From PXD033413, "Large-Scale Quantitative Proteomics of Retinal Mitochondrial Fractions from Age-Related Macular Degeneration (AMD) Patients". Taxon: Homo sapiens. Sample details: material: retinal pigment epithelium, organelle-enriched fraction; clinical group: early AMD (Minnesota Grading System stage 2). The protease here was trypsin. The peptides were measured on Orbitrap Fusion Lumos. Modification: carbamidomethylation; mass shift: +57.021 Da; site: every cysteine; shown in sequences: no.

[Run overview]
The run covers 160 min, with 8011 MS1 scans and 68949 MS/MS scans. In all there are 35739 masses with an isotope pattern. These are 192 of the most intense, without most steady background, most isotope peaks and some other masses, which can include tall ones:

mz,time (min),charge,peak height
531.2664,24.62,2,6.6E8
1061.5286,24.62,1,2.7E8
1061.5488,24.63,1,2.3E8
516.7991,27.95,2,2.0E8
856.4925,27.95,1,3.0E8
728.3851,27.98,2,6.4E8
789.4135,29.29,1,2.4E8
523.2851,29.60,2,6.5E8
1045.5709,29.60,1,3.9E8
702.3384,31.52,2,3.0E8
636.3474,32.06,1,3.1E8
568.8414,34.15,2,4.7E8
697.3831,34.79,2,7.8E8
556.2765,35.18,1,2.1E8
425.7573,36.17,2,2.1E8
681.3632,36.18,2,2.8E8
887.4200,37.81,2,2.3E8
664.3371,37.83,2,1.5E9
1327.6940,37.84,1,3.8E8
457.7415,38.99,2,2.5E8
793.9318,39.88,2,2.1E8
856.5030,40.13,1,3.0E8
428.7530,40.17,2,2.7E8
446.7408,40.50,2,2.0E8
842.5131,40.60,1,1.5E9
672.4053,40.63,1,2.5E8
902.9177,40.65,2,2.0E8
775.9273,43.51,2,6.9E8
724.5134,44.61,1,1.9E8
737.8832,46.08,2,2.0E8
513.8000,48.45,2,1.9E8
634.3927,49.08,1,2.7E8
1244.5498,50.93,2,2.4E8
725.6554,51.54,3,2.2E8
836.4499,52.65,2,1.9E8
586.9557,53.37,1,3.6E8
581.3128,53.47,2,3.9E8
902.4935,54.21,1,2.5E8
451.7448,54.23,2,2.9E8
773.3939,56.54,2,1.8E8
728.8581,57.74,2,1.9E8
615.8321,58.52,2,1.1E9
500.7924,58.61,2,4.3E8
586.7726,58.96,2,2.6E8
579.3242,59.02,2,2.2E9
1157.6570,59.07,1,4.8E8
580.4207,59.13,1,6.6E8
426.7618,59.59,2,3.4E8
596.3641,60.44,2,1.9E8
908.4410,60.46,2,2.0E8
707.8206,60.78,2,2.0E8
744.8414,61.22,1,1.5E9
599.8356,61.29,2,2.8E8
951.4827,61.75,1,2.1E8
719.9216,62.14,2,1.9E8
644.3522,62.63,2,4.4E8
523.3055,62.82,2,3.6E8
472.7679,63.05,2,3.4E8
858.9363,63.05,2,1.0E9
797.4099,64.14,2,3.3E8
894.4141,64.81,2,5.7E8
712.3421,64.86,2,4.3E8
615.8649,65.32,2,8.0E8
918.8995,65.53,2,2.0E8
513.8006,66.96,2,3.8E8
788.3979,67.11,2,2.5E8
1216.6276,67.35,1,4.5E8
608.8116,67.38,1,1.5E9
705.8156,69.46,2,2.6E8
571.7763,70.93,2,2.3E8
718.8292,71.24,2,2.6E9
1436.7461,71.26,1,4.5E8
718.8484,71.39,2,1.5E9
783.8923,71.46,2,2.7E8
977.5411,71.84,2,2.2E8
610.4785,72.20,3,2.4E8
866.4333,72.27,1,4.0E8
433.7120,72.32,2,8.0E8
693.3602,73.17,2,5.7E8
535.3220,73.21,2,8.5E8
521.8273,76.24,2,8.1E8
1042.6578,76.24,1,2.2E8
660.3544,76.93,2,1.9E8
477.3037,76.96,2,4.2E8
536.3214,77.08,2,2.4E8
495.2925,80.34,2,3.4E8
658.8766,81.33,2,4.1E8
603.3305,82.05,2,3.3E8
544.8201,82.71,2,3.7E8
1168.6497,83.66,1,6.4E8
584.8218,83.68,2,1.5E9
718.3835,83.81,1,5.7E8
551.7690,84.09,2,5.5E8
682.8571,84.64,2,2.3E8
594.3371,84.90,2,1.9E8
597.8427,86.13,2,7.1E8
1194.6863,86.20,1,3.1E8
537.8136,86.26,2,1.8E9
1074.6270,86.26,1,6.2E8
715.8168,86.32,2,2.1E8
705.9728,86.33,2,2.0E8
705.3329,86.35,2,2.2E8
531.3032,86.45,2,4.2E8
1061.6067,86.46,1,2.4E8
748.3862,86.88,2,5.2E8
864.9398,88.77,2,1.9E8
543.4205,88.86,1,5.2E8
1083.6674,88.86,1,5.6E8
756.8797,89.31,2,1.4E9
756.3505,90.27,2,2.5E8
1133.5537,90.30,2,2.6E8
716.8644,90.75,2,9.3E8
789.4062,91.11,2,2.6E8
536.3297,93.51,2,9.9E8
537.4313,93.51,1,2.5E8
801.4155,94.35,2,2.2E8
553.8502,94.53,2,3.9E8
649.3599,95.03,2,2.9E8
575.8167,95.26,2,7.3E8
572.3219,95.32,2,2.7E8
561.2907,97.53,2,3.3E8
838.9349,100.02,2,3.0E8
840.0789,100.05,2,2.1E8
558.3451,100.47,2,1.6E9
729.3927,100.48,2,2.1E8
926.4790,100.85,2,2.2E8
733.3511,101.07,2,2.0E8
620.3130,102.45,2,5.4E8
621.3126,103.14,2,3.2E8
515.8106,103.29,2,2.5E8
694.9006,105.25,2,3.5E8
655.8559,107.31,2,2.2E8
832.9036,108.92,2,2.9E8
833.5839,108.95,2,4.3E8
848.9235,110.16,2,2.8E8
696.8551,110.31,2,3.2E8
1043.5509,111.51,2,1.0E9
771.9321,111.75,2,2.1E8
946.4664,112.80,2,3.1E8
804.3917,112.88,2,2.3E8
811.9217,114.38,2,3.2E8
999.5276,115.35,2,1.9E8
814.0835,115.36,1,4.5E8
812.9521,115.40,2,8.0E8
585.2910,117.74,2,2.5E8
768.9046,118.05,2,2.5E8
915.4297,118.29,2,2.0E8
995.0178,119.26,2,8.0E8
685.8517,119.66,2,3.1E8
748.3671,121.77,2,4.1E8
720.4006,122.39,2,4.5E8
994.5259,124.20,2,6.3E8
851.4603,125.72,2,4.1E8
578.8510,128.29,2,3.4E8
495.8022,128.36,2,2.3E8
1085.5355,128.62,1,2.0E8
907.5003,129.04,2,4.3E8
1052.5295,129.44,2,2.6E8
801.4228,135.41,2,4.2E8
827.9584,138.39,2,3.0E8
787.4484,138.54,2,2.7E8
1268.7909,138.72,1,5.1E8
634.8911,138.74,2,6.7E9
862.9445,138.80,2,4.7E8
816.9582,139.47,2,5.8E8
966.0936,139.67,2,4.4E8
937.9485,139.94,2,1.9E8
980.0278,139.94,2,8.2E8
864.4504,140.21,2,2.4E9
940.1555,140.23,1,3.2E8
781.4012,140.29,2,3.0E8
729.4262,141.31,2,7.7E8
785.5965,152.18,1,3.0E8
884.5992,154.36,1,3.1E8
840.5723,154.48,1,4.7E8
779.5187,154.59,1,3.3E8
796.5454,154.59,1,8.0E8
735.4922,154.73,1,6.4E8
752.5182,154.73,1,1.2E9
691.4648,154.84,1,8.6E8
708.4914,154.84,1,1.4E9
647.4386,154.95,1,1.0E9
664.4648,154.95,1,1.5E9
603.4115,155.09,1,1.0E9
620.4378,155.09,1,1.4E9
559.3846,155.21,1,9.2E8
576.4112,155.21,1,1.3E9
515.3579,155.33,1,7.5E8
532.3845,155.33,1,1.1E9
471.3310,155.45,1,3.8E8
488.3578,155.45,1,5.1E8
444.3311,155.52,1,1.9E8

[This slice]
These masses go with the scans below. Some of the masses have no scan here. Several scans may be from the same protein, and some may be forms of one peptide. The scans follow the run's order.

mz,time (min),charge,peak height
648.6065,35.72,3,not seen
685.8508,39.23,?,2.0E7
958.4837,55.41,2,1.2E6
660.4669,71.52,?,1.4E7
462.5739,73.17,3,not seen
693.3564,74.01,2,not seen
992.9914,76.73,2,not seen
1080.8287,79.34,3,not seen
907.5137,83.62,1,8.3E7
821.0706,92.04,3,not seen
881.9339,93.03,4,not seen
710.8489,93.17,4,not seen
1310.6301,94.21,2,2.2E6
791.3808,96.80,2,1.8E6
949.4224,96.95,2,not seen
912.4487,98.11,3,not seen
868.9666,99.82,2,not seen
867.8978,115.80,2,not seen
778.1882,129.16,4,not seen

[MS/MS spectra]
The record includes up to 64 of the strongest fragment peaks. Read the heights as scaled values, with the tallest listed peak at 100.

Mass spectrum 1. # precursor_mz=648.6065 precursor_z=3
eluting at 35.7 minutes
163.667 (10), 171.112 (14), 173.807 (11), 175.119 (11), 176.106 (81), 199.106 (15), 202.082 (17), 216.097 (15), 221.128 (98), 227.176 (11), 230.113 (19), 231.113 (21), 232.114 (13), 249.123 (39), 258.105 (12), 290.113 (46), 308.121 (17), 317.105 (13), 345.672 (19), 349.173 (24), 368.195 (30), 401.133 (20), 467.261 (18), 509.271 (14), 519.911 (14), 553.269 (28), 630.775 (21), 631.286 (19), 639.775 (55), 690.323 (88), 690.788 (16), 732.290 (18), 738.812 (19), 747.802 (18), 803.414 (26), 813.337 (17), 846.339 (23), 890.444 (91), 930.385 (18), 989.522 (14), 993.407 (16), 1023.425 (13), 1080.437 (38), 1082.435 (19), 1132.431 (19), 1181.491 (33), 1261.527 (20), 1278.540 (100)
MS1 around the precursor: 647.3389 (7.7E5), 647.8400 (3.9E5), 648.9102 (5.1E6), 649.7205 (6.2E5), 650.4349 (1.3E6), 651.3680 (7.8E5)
Matches: {"FTNSDTPTSFNHMDSDK": 0.99}
From: Torsin-1A-interacting protein 2 (TOR1AIP2, Q8NFQ8)
Ions assigned: int TP-CO at 171.11, int TP at 199.11, int NS at 202.08, int TN at 216.10, a2 at 221.13, b2-H2O at 231.11, b2 at 249.12, y3 at 349.17, y11-H2O 2+ at 630.78, y11 2+ at 639.78, y6 at 732.29, y13-H2O 2+ at 738.81, y13 2+ at 747.80, y7 at 846.34, y8 at 993.41, y9 at 1080.44, y10 at 1181.49, y11-NH3 at 1261.53, y11 at 1278.54

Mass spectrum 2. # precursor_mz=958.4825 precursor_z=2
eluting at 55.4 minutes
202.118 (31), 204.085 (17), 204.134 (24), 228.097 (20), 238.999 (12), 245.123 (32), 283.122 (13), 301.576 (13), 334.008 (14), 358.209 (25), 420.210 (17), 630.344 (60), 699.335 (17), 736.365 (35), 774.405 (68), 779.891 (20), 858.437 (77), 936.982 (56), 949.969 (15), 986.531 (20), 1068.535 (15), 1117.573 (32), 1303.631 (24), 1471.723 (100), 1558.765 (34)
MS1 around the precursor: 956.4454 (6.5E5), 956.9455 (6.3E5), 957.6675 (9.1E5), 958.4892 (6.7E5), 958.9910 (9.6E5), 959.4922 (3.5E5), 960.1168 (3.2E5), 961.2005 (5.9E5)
Matches: {"SRLSPAGEMKPMPLSEGK via the M+1 peak": 0.90}
From: Bcl-2-like protein 13 (BCL2L13, Q9BXK5)
Ions assigned: y2 at 204.13, y4 at 420.21, y6 at 630.34, y14 2+ at 736.37, y15 2+ at 779.89, y8 at 858.44, y9 at 986.53, y10 at 1117.57, y12 at 1303.63, y14 at 1471.72, y15 at 1558.77

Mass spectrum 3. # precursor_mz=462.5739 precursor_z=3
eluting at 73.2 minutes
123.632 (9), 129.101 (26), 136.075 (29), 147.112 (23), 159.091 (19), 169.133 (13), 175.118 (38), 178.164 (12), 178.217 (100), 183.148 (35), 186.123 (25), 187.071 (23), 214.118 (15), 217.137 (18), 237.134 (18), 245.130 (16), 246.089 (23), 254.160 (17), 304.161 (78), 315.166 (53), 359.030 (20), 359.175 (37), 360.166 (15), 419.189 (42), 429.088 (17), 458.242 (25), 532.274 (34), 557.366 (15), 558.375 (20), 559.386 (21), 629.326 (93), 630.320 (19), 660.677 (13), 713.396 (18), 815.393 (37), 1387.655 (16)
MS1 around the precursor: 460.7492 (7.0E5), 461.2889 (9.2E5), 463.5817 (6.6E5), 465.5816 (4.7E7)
Matches: {"IMNVIGEPIDER": 0.99}
From: ATP synthase F(1) complex subunit beta, mitochondrial (ATP5F1B, P06576)
Ions assigned: y1 at 175.12, int NV-CO at 186.12, int GE at 187.07, int NV at 214.12, a2 at 217.14, b2 at 245.13, int MN at 246.09, y2 at 304.16, y5 2+ at 315.17, b3 at 359.18, y3 at 419.19, b4 at 458.24, y4 at 532.27, y5 at 629.33, y7 at 815.39

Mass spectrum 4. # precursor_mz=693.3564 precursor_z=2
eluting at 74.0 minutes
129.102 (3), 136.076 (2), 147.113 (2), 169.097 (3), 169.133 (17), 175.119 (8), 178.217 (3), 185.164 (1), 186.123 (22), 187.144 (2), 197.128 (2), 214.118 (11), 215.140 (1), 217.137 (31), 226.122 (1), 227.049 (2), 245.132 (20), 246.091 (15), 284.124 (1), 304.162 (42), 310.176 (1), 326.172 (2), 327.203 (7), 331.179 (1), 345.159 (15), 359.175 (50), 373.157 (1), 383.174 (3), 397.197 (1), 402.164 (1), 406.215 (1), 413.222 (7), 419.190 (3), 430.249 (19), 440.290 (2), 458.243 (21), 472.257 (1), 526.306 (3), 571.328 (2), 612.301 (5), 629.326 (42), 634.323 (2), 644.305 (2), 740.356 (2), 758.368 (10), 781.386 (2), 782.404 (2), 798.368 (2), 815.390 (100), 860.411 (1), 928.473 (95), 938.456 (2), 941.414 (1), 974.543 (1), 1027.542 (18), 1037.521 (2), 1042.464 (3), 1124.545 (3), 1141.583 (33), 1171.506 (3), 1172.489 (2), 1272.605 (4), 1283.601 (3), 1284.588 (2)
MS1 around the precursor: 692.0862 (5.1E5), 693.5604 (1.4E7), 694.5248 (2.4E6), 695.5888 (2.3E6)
The same neutral mass as scan 3, in a different charge state. Recurring here: that scan's b2, b3, b4, y1, y2, y3, y5 and y7.
Matches: {"IMNVIGEPIDER": 0.99}
From: ATP synthase F(1) complex subunit beta, mitochondrial (ATP5F1B, P06576)
Ions assigned: y1 at 175.12, int NV-CO at 186.12, int NV at 214.12, a2 at 217.14, b2 at 245.13, int MN at 246.09, int GEP at 284.12, y2 at 304.16, int PID at 326.17, int NVI at 327.20, a3 at 331.18, int MNV at 345.16, b3 at 359.18, y3-NH3 at 402.16, y3 at 419.19, a4 at 430.25, b4 at 458.24, b5 at 571.33, y5-NH3 at 612.30, y5 at 629.33, y6 at 758.37, y7-NH3 at 798.37, y7 at 815.39, y8 at 928.47, y9 at 1027.54, y10 at 1141.58

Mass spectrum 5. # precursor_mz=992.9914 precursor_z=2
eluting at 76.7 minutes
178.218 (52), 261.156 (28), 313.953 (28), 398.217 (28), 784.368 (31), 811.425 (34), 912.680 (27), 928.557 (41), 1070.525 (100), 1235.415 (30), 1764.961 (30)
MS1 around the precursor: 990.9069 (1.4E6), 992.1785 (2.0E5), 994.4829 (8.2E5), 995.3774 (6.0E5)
Matches: {"ASIQECILPDSPLYHNK": 0.60, "anything else": 0.40}
From: Sphingomyelin phosphodiesterase 4 (SMPD4, Q9NXE4), if the peptide is right
Ions assigned: y2 at 261.16, y3 at 398.22, b7-H2O at 784.37, y9 at 1070.53

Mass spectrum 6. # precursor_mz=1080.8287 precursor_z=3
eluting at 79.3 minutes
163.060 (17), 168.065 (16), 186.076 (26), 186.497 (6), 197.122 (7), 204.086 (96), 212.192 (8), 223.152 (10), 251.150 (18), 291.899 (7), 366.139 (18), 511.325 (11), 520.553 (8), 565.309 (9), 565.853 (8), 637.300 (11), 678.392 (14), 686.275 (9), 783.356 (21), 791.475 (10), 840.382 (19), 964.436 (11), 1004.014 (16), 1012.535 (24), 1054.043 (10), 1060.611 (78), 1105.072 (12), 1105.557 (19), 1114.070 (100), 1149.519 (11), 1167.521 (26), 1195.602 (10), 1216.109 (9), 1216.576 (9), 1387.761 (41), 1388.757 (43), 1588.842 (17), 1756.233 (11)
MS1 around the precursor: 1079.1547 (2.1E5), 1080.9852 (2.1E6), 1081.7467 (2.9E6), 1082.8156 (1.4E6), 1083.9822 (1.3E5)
Matches: {"HLN(+1216.42)ASNPTEPATIIFTAAR": 0.90}
From: Torsin-1A-interacting protein 2 (TOR1AIP2, Q8NFQ8)
Ions assigned: ox HexNAc-2H2O at 168.07, ox HexNAc-H2O at 186.08, ox HexNAc at 204.09, a2 at 223.15, b2 at 251.15, ox HexHexNAc at 366.14, y5 at 565.31, b6 at 637.30, y6 at 678.39, y7 at 791.48, b9 at 964.44, Y0 2+ at 1012.54, y10 at 1060.61, Y1 2+ at 1114.07, y13 at 1387.76, y13 iso1 at 1388.76, y15 at 1588.84

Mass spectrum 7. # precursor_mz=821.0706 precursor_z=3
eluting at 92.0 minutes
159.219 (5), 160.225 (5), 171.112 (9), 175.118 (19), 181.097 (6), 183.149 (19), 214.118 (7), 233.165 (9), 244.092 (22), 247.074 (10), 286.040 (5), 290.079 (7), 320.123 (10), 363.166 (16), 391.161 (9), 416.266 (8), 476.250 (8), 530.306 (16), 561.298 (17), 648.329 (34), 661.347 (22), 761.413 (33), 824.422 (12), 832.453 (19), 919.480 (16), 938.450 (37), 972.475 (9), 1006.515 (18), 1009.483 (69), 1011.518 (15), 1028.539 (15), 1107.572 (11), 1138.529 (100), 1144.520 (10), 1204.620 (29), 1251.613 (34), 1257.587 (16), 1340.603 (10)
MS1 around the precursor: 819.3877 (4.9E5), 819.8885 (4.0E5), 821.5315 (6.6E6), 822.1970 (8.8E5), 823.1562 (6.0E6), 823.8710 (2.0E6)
Matches: {"MDPIYHTRELPTSSAISSALDR via the M+1 peak": 0.90}
From: Tyrosine-protein phosphatase non-receptor type 13 (PTPN13, Q12923)
Ions assigned: y1 at 175.12, b2 at 247.07, y5 at 561.30, y6 at 648.33, y7 at 761.41, y8 at 832.45, y9 at 919.48, y10 at 1006.52, y11 at 1107.57, y12 at 1204.62

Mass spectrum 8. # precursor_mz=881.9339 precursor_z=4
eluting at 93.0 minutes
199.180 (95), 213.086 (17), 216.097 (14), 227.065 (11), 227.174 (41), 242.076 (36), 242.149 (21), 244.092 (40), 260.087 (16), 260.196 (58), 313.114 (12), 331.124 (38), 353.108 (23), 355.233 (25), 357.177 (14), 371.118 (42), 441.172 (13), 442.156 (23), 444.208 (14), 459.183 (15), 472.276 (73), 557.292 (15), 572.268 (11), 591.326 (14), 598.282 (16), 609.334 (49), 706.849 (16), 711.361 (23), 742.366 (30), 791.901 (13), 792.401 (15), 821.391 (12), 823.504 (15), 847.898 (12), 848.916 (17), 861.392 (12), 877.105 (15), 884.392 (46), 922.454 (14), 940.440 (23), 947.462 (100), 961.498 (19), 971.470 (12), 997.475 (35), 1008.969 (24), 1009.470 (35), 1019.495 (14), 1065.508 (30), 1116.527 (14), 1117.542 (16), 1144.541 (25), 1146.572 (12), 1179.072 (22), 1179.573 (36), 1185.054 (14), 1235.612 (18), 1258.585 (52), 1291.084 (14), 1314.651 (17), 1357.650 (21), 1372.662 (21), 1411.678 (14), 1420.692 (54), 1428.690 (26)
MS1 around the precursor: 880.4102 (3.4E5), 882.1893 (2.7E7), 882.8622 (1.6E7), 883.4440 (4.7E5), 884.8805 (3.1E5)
Matches: {"LLQDSGAPDGTLNIIHGQHEAVNFICDHPDIK": 0.99}
From: Methylmalonate-semialdehyde/malonate-semialdehyde dehydrogenase [acylating], mitochondrial (ALDH6A1, Q02252)
Ions assigned: a2 at 199.18, int PD at 213.09, int SGA at 216.10, b2 at 227.17, int DSG-H2O at 242.08, int LQ at 242.15, int QD at 244.09, int DSG at 260.09, y2 at 260.20, int QDS-H2O at 313.11, int QDS at 331.12, b3 at 355.23, int LQD at 357.18, int LQDS at 444.21, y4 at 472.28, b5 at 557.29, y5-H2O at 591.33, int PDGTLN at 598.28, y5 at 609.33, y14 2+ at 847.90, y7 at 884.39, y16 2+ at 940.44, y25 3+ at 947.46, y8 at 997.48, y17 2+ at 1008.97, y17 2+ iso1 at 1009.47, y18 2+ at 1065.51, y9 at 1144.54, y20 2+ at 1179.07, y20 2+ iso1 at 1179.57, y21 2+ at 1235.61, y10 at 1258.59, y23 2+ at 1314.65, y11 at 1357.65, y25 2+ at 1420.69, y12 at 1428.69

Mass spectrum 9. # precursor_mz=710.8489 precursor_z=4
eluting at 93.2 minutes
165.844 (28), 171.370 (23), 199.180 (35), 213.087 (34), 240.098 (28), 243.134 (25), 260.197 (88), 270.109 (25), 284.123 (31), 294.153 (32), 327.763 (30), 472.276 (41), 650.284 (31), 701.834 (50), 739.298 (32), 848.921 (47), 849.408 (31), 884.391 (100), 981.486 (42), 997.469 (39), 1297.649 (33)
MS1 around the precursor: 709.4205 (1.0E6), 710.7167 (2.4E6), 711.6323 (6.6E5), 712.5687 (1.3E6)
Against scan 8, the neutral mass is about 684.34 Da lighter. Recurring here: scan 8's y2, y4, y7 and y8.
Matches: {"PDGTLNIIHGQHEAVNFICDHPDIK": 0.90}
From: Methylmalonate-semialdehyde/malonate-semialdehyde dehydrogenase [acylating], mitochondrial (ALDH6A1, Q02252)
Ions assigned: b2 at 213.09, y2 at 260.20, b3 at 270.11, y4 at 472.28, b16 2+ at 848.92, y7 at 884.39, y8 at 997.47

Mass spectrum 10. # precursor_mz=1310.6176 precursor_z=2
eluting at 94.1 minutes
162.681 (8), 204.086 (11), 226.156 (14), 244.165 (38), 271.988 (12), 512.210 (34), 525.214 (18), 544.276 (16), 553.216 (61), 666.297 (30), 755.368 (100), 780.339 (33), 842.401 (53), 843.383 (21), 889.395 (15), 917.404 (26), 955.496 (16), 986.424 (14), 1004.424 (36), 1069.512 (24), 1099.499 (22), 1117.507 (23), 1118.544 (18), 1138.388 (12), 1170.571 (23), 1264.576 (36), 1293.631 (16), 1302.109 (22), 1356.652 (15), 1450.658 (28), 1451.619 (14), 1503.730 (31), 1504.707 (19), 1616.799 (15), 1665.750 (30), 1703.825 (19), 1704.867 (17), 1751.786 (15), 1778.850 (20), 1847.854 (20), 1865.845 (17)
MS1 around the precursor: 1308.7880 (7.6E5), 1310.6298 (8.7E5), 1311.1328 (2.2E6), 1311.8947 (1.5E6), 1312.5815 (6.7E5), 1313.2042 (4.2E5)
Matches: {"FN(-17.03)GGGHINHSIFWTNLSPNGGGEPK": 0.65, "anything else": 0.35}
From: Superoxide dismutase [Mn], mitochondrial (SOD2, P04179), if the peptide is right
Ions assigned: y2-H2O at 226.16, y2 at 244.17, int PNGGGE at 512.21, y6 at 544.28, b6 at 553.22, b7 at 666.30, y8 at 755.37, b8 at 780.34, y9 at 842.40, b9 at 917.40, y10 at 955.50, b10-H2O at 986.42, b10 at 1004.42, y11 at 1069.51, b11-H2O at 1099.50, b11 at 1117.51, y12 at 1170.57, b12 at 1264.58, precursor-NH3 2+ at 1302.11, y13 at 1356.65, b13 at 1450.66, y14 at 1503.73, y15 at 1616.80, b15 at 1665.75, y16 at 1703.83, b16 at 1778.85, b17-H2O at 1847.85, b17 at 1865.85

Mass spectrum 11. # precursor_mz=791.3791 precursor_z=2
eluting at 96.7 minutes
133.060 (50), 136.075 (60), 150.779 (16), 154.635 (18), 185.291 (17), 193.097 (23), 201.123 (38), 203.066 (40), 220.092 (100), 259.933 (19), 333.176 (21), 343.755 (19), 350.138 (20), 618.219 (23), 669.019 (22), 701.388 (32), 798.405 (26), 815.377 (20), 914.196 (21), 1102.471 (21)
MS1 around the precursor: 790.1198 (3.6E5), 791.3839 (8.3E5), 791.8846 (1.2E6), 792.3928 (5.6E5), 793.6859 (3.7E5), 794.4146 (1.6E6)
Matches: {"GYENGNFVGPTIISN": 0.90}
From: Methylmalonate-semialdehyde/malonate-semialdehyde dehydrogenase [acylating], mitochondrial (ALDH6A1, Q02252)
Ions assigned: y1 at 133.06, Y immonium at 136.08, a2 at 193.10, int IS at 201.12, y2-NH3 at 203.07, y2 at 220.09, y3 at 333.18, b3 at 350.14, b6-NH3 at 618.22, y7 at 701.39

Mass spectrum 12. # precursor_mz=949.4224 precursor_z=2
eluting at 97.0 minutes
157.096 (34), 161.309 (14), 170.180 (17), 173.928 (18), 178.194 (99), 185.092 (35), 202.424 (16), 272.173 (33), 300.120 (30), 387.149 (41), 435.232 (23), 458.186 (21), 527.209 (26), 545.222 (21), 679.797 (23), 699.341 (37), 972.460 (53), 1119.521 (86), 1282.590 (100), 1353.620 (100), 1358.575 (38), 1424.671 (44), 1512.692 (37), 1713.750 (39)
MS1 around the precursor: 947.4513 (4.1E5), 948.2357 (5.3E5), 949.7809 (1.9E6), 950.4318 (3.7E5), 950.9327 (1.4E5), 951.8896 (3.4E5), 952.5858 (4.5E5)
Matches: {"SPSDSAAYFCIYTYPR": 0.99}
From: Sphingosine kinase 2 (SPHK2, Q9NRA0)
Ions assigned: a2 at 157.10, b2 at 185.09, y2 at 272.17, int PSD at 300.12, b4 at 387.15, y3 at 435.23, int PSDSA at 458.19, b6-H2O at 527.21, b6 at 545.22, y5 at 699.34, y7 at 972.46, y8 at 1119.52, y9 at 1282.59, y10 at 1353.62, y11 at 1424.67, y14 at 1713.75

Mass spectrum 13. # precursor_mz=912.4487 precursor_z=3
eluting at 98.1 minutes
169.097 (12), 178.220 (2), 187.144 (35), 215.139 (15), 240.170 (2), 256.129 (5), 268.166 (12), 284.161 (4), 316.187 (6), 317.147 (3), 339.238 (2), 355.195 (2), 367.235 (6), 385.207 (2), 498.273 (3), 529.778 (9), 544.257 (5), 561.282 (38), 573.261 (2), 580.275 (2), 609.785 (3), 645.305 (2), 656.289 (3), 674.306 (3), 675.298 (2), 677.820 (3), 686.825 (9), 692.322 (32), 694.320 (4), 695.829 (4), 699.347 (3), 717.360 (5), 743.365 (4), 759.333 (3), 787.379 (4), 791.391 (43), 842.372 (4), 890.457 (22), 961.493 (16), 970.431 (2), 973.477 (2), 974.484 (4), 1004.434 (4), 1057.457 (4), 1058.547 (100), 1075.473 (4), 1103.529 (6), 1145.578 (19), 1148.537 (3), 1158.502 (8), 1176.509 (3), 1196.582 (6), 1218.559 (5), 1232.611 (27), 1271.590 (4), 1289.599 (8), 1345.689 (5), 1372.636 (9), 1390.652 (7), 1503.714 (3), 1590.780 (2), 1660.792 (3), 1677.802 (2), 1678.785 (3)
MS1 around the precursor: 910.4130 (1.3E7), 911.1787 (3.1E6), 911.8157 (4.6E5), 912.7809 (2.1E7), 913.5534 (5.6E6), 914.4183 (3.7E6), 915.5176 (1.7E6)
Matches: {"TITSQWKEEDATLSSPAVVMPTMGR": 0.99}
From: Methylmalonate-semialdehyde/malonate-semialdehyde dehydrogenase [acylating], mitochondrial (ALDH6A1, Q02252)
Ions assigned: int PA at 169.10, a2 at 187.14, b2 at 215.14, int SPA at 256.13, int PAV at 268.17, b3 at 316.19, int TSQ at 317.15, int SPAV at 355.20, int PAVV at 367.24, b4-H2O at 385.21, int PAVVM at 498.27, y10 2+ at 529.78, y5-NH3 at 544.26, y5 at 561.28, b10 2+ at 609.79, b11 2+ at 645.31, y6-H2O at 674.31, y6-NH3 at 675.30, b12-H2O 2+ at 686.83, y6 at 692.32, b12 2+ at 695.83, b6-H2O at 699.35, b6 at 717.36, b13-H2O 2+ at 743.37, b14-NH3 2+ at 787.38, y7 at 791.39, y8 at 890.46, y9 at 961.49, b8 at 974.48, y10 at 1058.55, b9 at 1103.53, y11 at 1145.58, b10 at 1218.56, y12 at 1232.61, b11-H2O at 1271.59, b11 at 1289.60, y13 at 1345.69, b12-H2O at 1372.64, b12 at 1390.65, b13 at 1503.71, b14 at 1590.78, b15 at 1677.80

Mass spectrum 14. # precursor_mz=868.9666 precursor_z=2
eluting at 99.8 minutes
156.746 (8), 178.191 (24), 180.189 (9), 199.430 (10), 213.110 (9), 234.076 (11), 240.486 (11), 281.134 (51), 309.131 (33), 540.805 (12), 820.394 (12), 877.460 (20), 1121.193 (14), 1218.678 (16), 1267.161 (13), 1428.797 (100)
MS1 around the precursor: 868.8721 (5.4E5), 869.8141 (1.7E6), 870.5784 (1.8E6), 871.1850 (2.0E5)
Matches: {"GGGHPLDLLSVTLASGSR": 0.60, "anything else": 0.40}
From: Sphingosine kinase 2 (SPHK2, Q9NRA0), if the peptide is right
Ions assigned: a4 at 281.13, b4 at 309.13, y9 at 877.46, y12 at 1218.68, y14 at 1428.80

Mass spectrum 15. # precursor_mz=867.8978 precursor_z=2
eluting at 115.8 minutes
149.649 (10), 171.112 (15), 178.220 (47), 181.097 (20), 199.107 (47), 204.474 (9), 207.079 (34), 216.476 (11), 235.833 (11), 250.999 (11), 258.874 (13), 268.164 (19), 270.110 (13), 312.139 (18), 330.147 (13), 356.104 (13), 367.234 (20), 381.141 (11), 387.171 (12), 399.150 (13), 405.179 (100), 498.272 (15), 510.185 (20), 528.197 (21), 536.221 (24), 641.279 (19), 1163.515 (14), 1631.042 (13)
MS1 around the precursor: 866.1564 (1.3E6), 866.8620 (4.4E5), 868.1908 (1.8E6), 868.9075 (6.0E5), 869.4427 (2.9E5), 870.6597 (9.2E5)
Matches: {"EEDATLSSPAVVMPTMG": 0.60, "anything else": 0.40}
From: Methylmalonate-semialdehyde/malonate-semialdehyde dehydrogenase [acylating], mitochondrial (ALDH6A1, Q02252), if the peptide is right
Ions assigned: y2 at 207.08, int PAV at 268.16, int MPT-H2O at 312.14, int MPT at 330.15, b3-H2O at 356.10, int PAVV at 367.23, y4-H2O at 387.17, y4 at 405.18, int PAVVM at 498.27, b5-H2O at 528.20, y5 at 536.22, b6-H2O at 641.28

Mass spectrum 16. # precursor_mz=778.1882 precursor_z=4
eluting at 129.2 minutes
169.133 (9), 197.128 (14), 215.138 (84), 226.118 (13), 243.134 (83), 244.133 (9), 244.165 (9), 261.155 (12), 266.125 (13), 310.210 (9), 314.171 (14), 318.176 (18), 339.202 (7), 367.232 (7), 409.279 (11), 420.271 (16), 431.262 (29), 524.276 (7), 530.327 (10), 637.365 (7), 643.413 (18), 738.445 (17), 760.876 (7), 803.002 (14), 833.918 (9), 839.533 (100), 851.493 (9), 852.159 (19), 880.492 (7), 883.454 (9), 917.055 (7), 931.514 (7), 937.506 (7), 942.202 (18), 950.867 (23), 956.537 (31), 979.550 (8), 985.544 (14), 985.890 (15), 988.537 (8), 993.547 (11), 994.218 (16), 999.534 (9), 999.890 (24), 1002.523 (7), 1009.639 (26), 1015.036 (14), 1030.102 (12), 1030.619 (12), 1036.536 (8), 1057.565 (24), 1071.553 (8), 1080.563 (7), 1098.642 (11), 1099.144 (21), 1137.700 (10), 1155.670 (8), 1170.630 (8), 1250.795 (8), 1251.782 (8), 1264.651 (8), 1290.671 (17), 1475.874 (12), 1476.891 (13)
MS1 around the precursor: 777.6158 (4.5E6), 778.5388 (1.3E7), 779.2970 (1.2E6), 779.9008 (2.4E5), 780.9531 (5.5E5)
Matches: {"IEASR(+0.98)NELHNLLDKPQLQGIPVLVLGNK": 0.90}
From: ADP-ribosylation factor-like protein 8B (ARL8B, Q9NVJ2)
Ions assigned: int PV-CO at 169.13, int PV at 197.13, a2 at 215.14, int PQ at 226.12, b2 at 243.13, y2-NH3 at 244.13, y2 at 261.16, int IPV at 310.21, b3 at 314.17, y3 at 318.18, int PQL at 339.20, int GIPV at 367.23, int PVLV at 409.28, y8 2+ at 420.27, y4 at 431.26, y5 at 530.33, int PQLQGI at 637.37, y6 at 643.41, y14 2+ at 738.45, y8 at 839.53, y23 3+ at 851.49, b25 3+ at 931.51, y26 3+ at 956.54, b27 3+ at 988.54, y10 at 1009.64, y19 2+ at 1030.10, y20 2+ at 1098.64, y20 2+ iso1 at 1099.14, y11 at 1137.70, y12 at 1250.80, y14 at 1475.87

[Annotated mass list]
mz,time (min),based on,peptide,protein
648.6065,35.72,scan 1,FTNSDTPTSFNHMDSDK,TOR1AIP2
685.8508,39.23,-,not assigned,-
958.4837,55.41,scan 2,SRLSPAGEMKPMPLSEGK via the M+1 peak,BCL2L13
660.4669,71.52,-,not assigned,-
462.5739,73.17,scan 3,IMNVIGEPIDER,ATP5F1B
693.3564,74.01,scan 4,IMNVIGEPIDER,ATP5F1B
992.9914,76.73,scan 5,ASIQECILPDSPLYHNK (uncertain),"SMPD4, if the peptide is right"
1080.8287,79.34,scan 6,HLN(+1216.42)ASNPTEPATIIFTAAR,TOR1AIP2
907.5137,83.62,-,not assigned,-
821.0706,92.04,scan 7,MDPIYHTRELPTSSAISSALDR via the M+1 peak,PTPN13
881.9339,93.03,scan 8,LLQDSGAPDGTLNIIHGQHEAVNFICDHPDIK,ALDH6A1
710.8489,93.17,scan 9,PDGTLNIIHGQHEAVNFICDHPDIK,ALDH6A1
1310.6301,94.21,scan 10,FN(-17.03)GGGHINHSIFWTNLSPNGGGEPK (uncertain),"SOD2, if the peptide is right"
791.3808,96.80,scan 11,GYENGNFVGPTIISN,ALDH6A1
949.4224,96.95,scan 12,SPSDSAAYFCIYTYPR,SPHK2
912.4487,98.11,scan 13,TITSQWKEEDATLSSPAVVMPTMGR,ALDH6A1
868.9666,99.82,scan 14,GGGHPLDLLSVTLASGSR (uncertain),"SPHK2, if the peptide is right"
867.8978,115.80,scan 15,EEDATLSSPAVVMPTMG (uncertain),"ALDH6A1, if the peptide is right"
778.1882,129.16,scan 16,IEASR(+0.98)NELHNLLDKPQLQGIPVLVLGNK,ARL8B

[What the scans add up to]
- Scans 1 and 6: 2 peptides of Torsin-1A-interacting protein 2 (TOR1AIP2, Q8NFQ8). These scans cover residues 284-302 and 426-442 of its 470 residues.
- Scans 8, 9, 11 and 13: 4 peptides of Methylmalonate-semialdehyde/malonate-semialdehyde dehydrogenase [acylating], mitochondrial (ALDH6A1, Q02252). These scans cover residues 224-255, 392-406 and 511-535 of its 535 residues. Scan 15 may belong here too.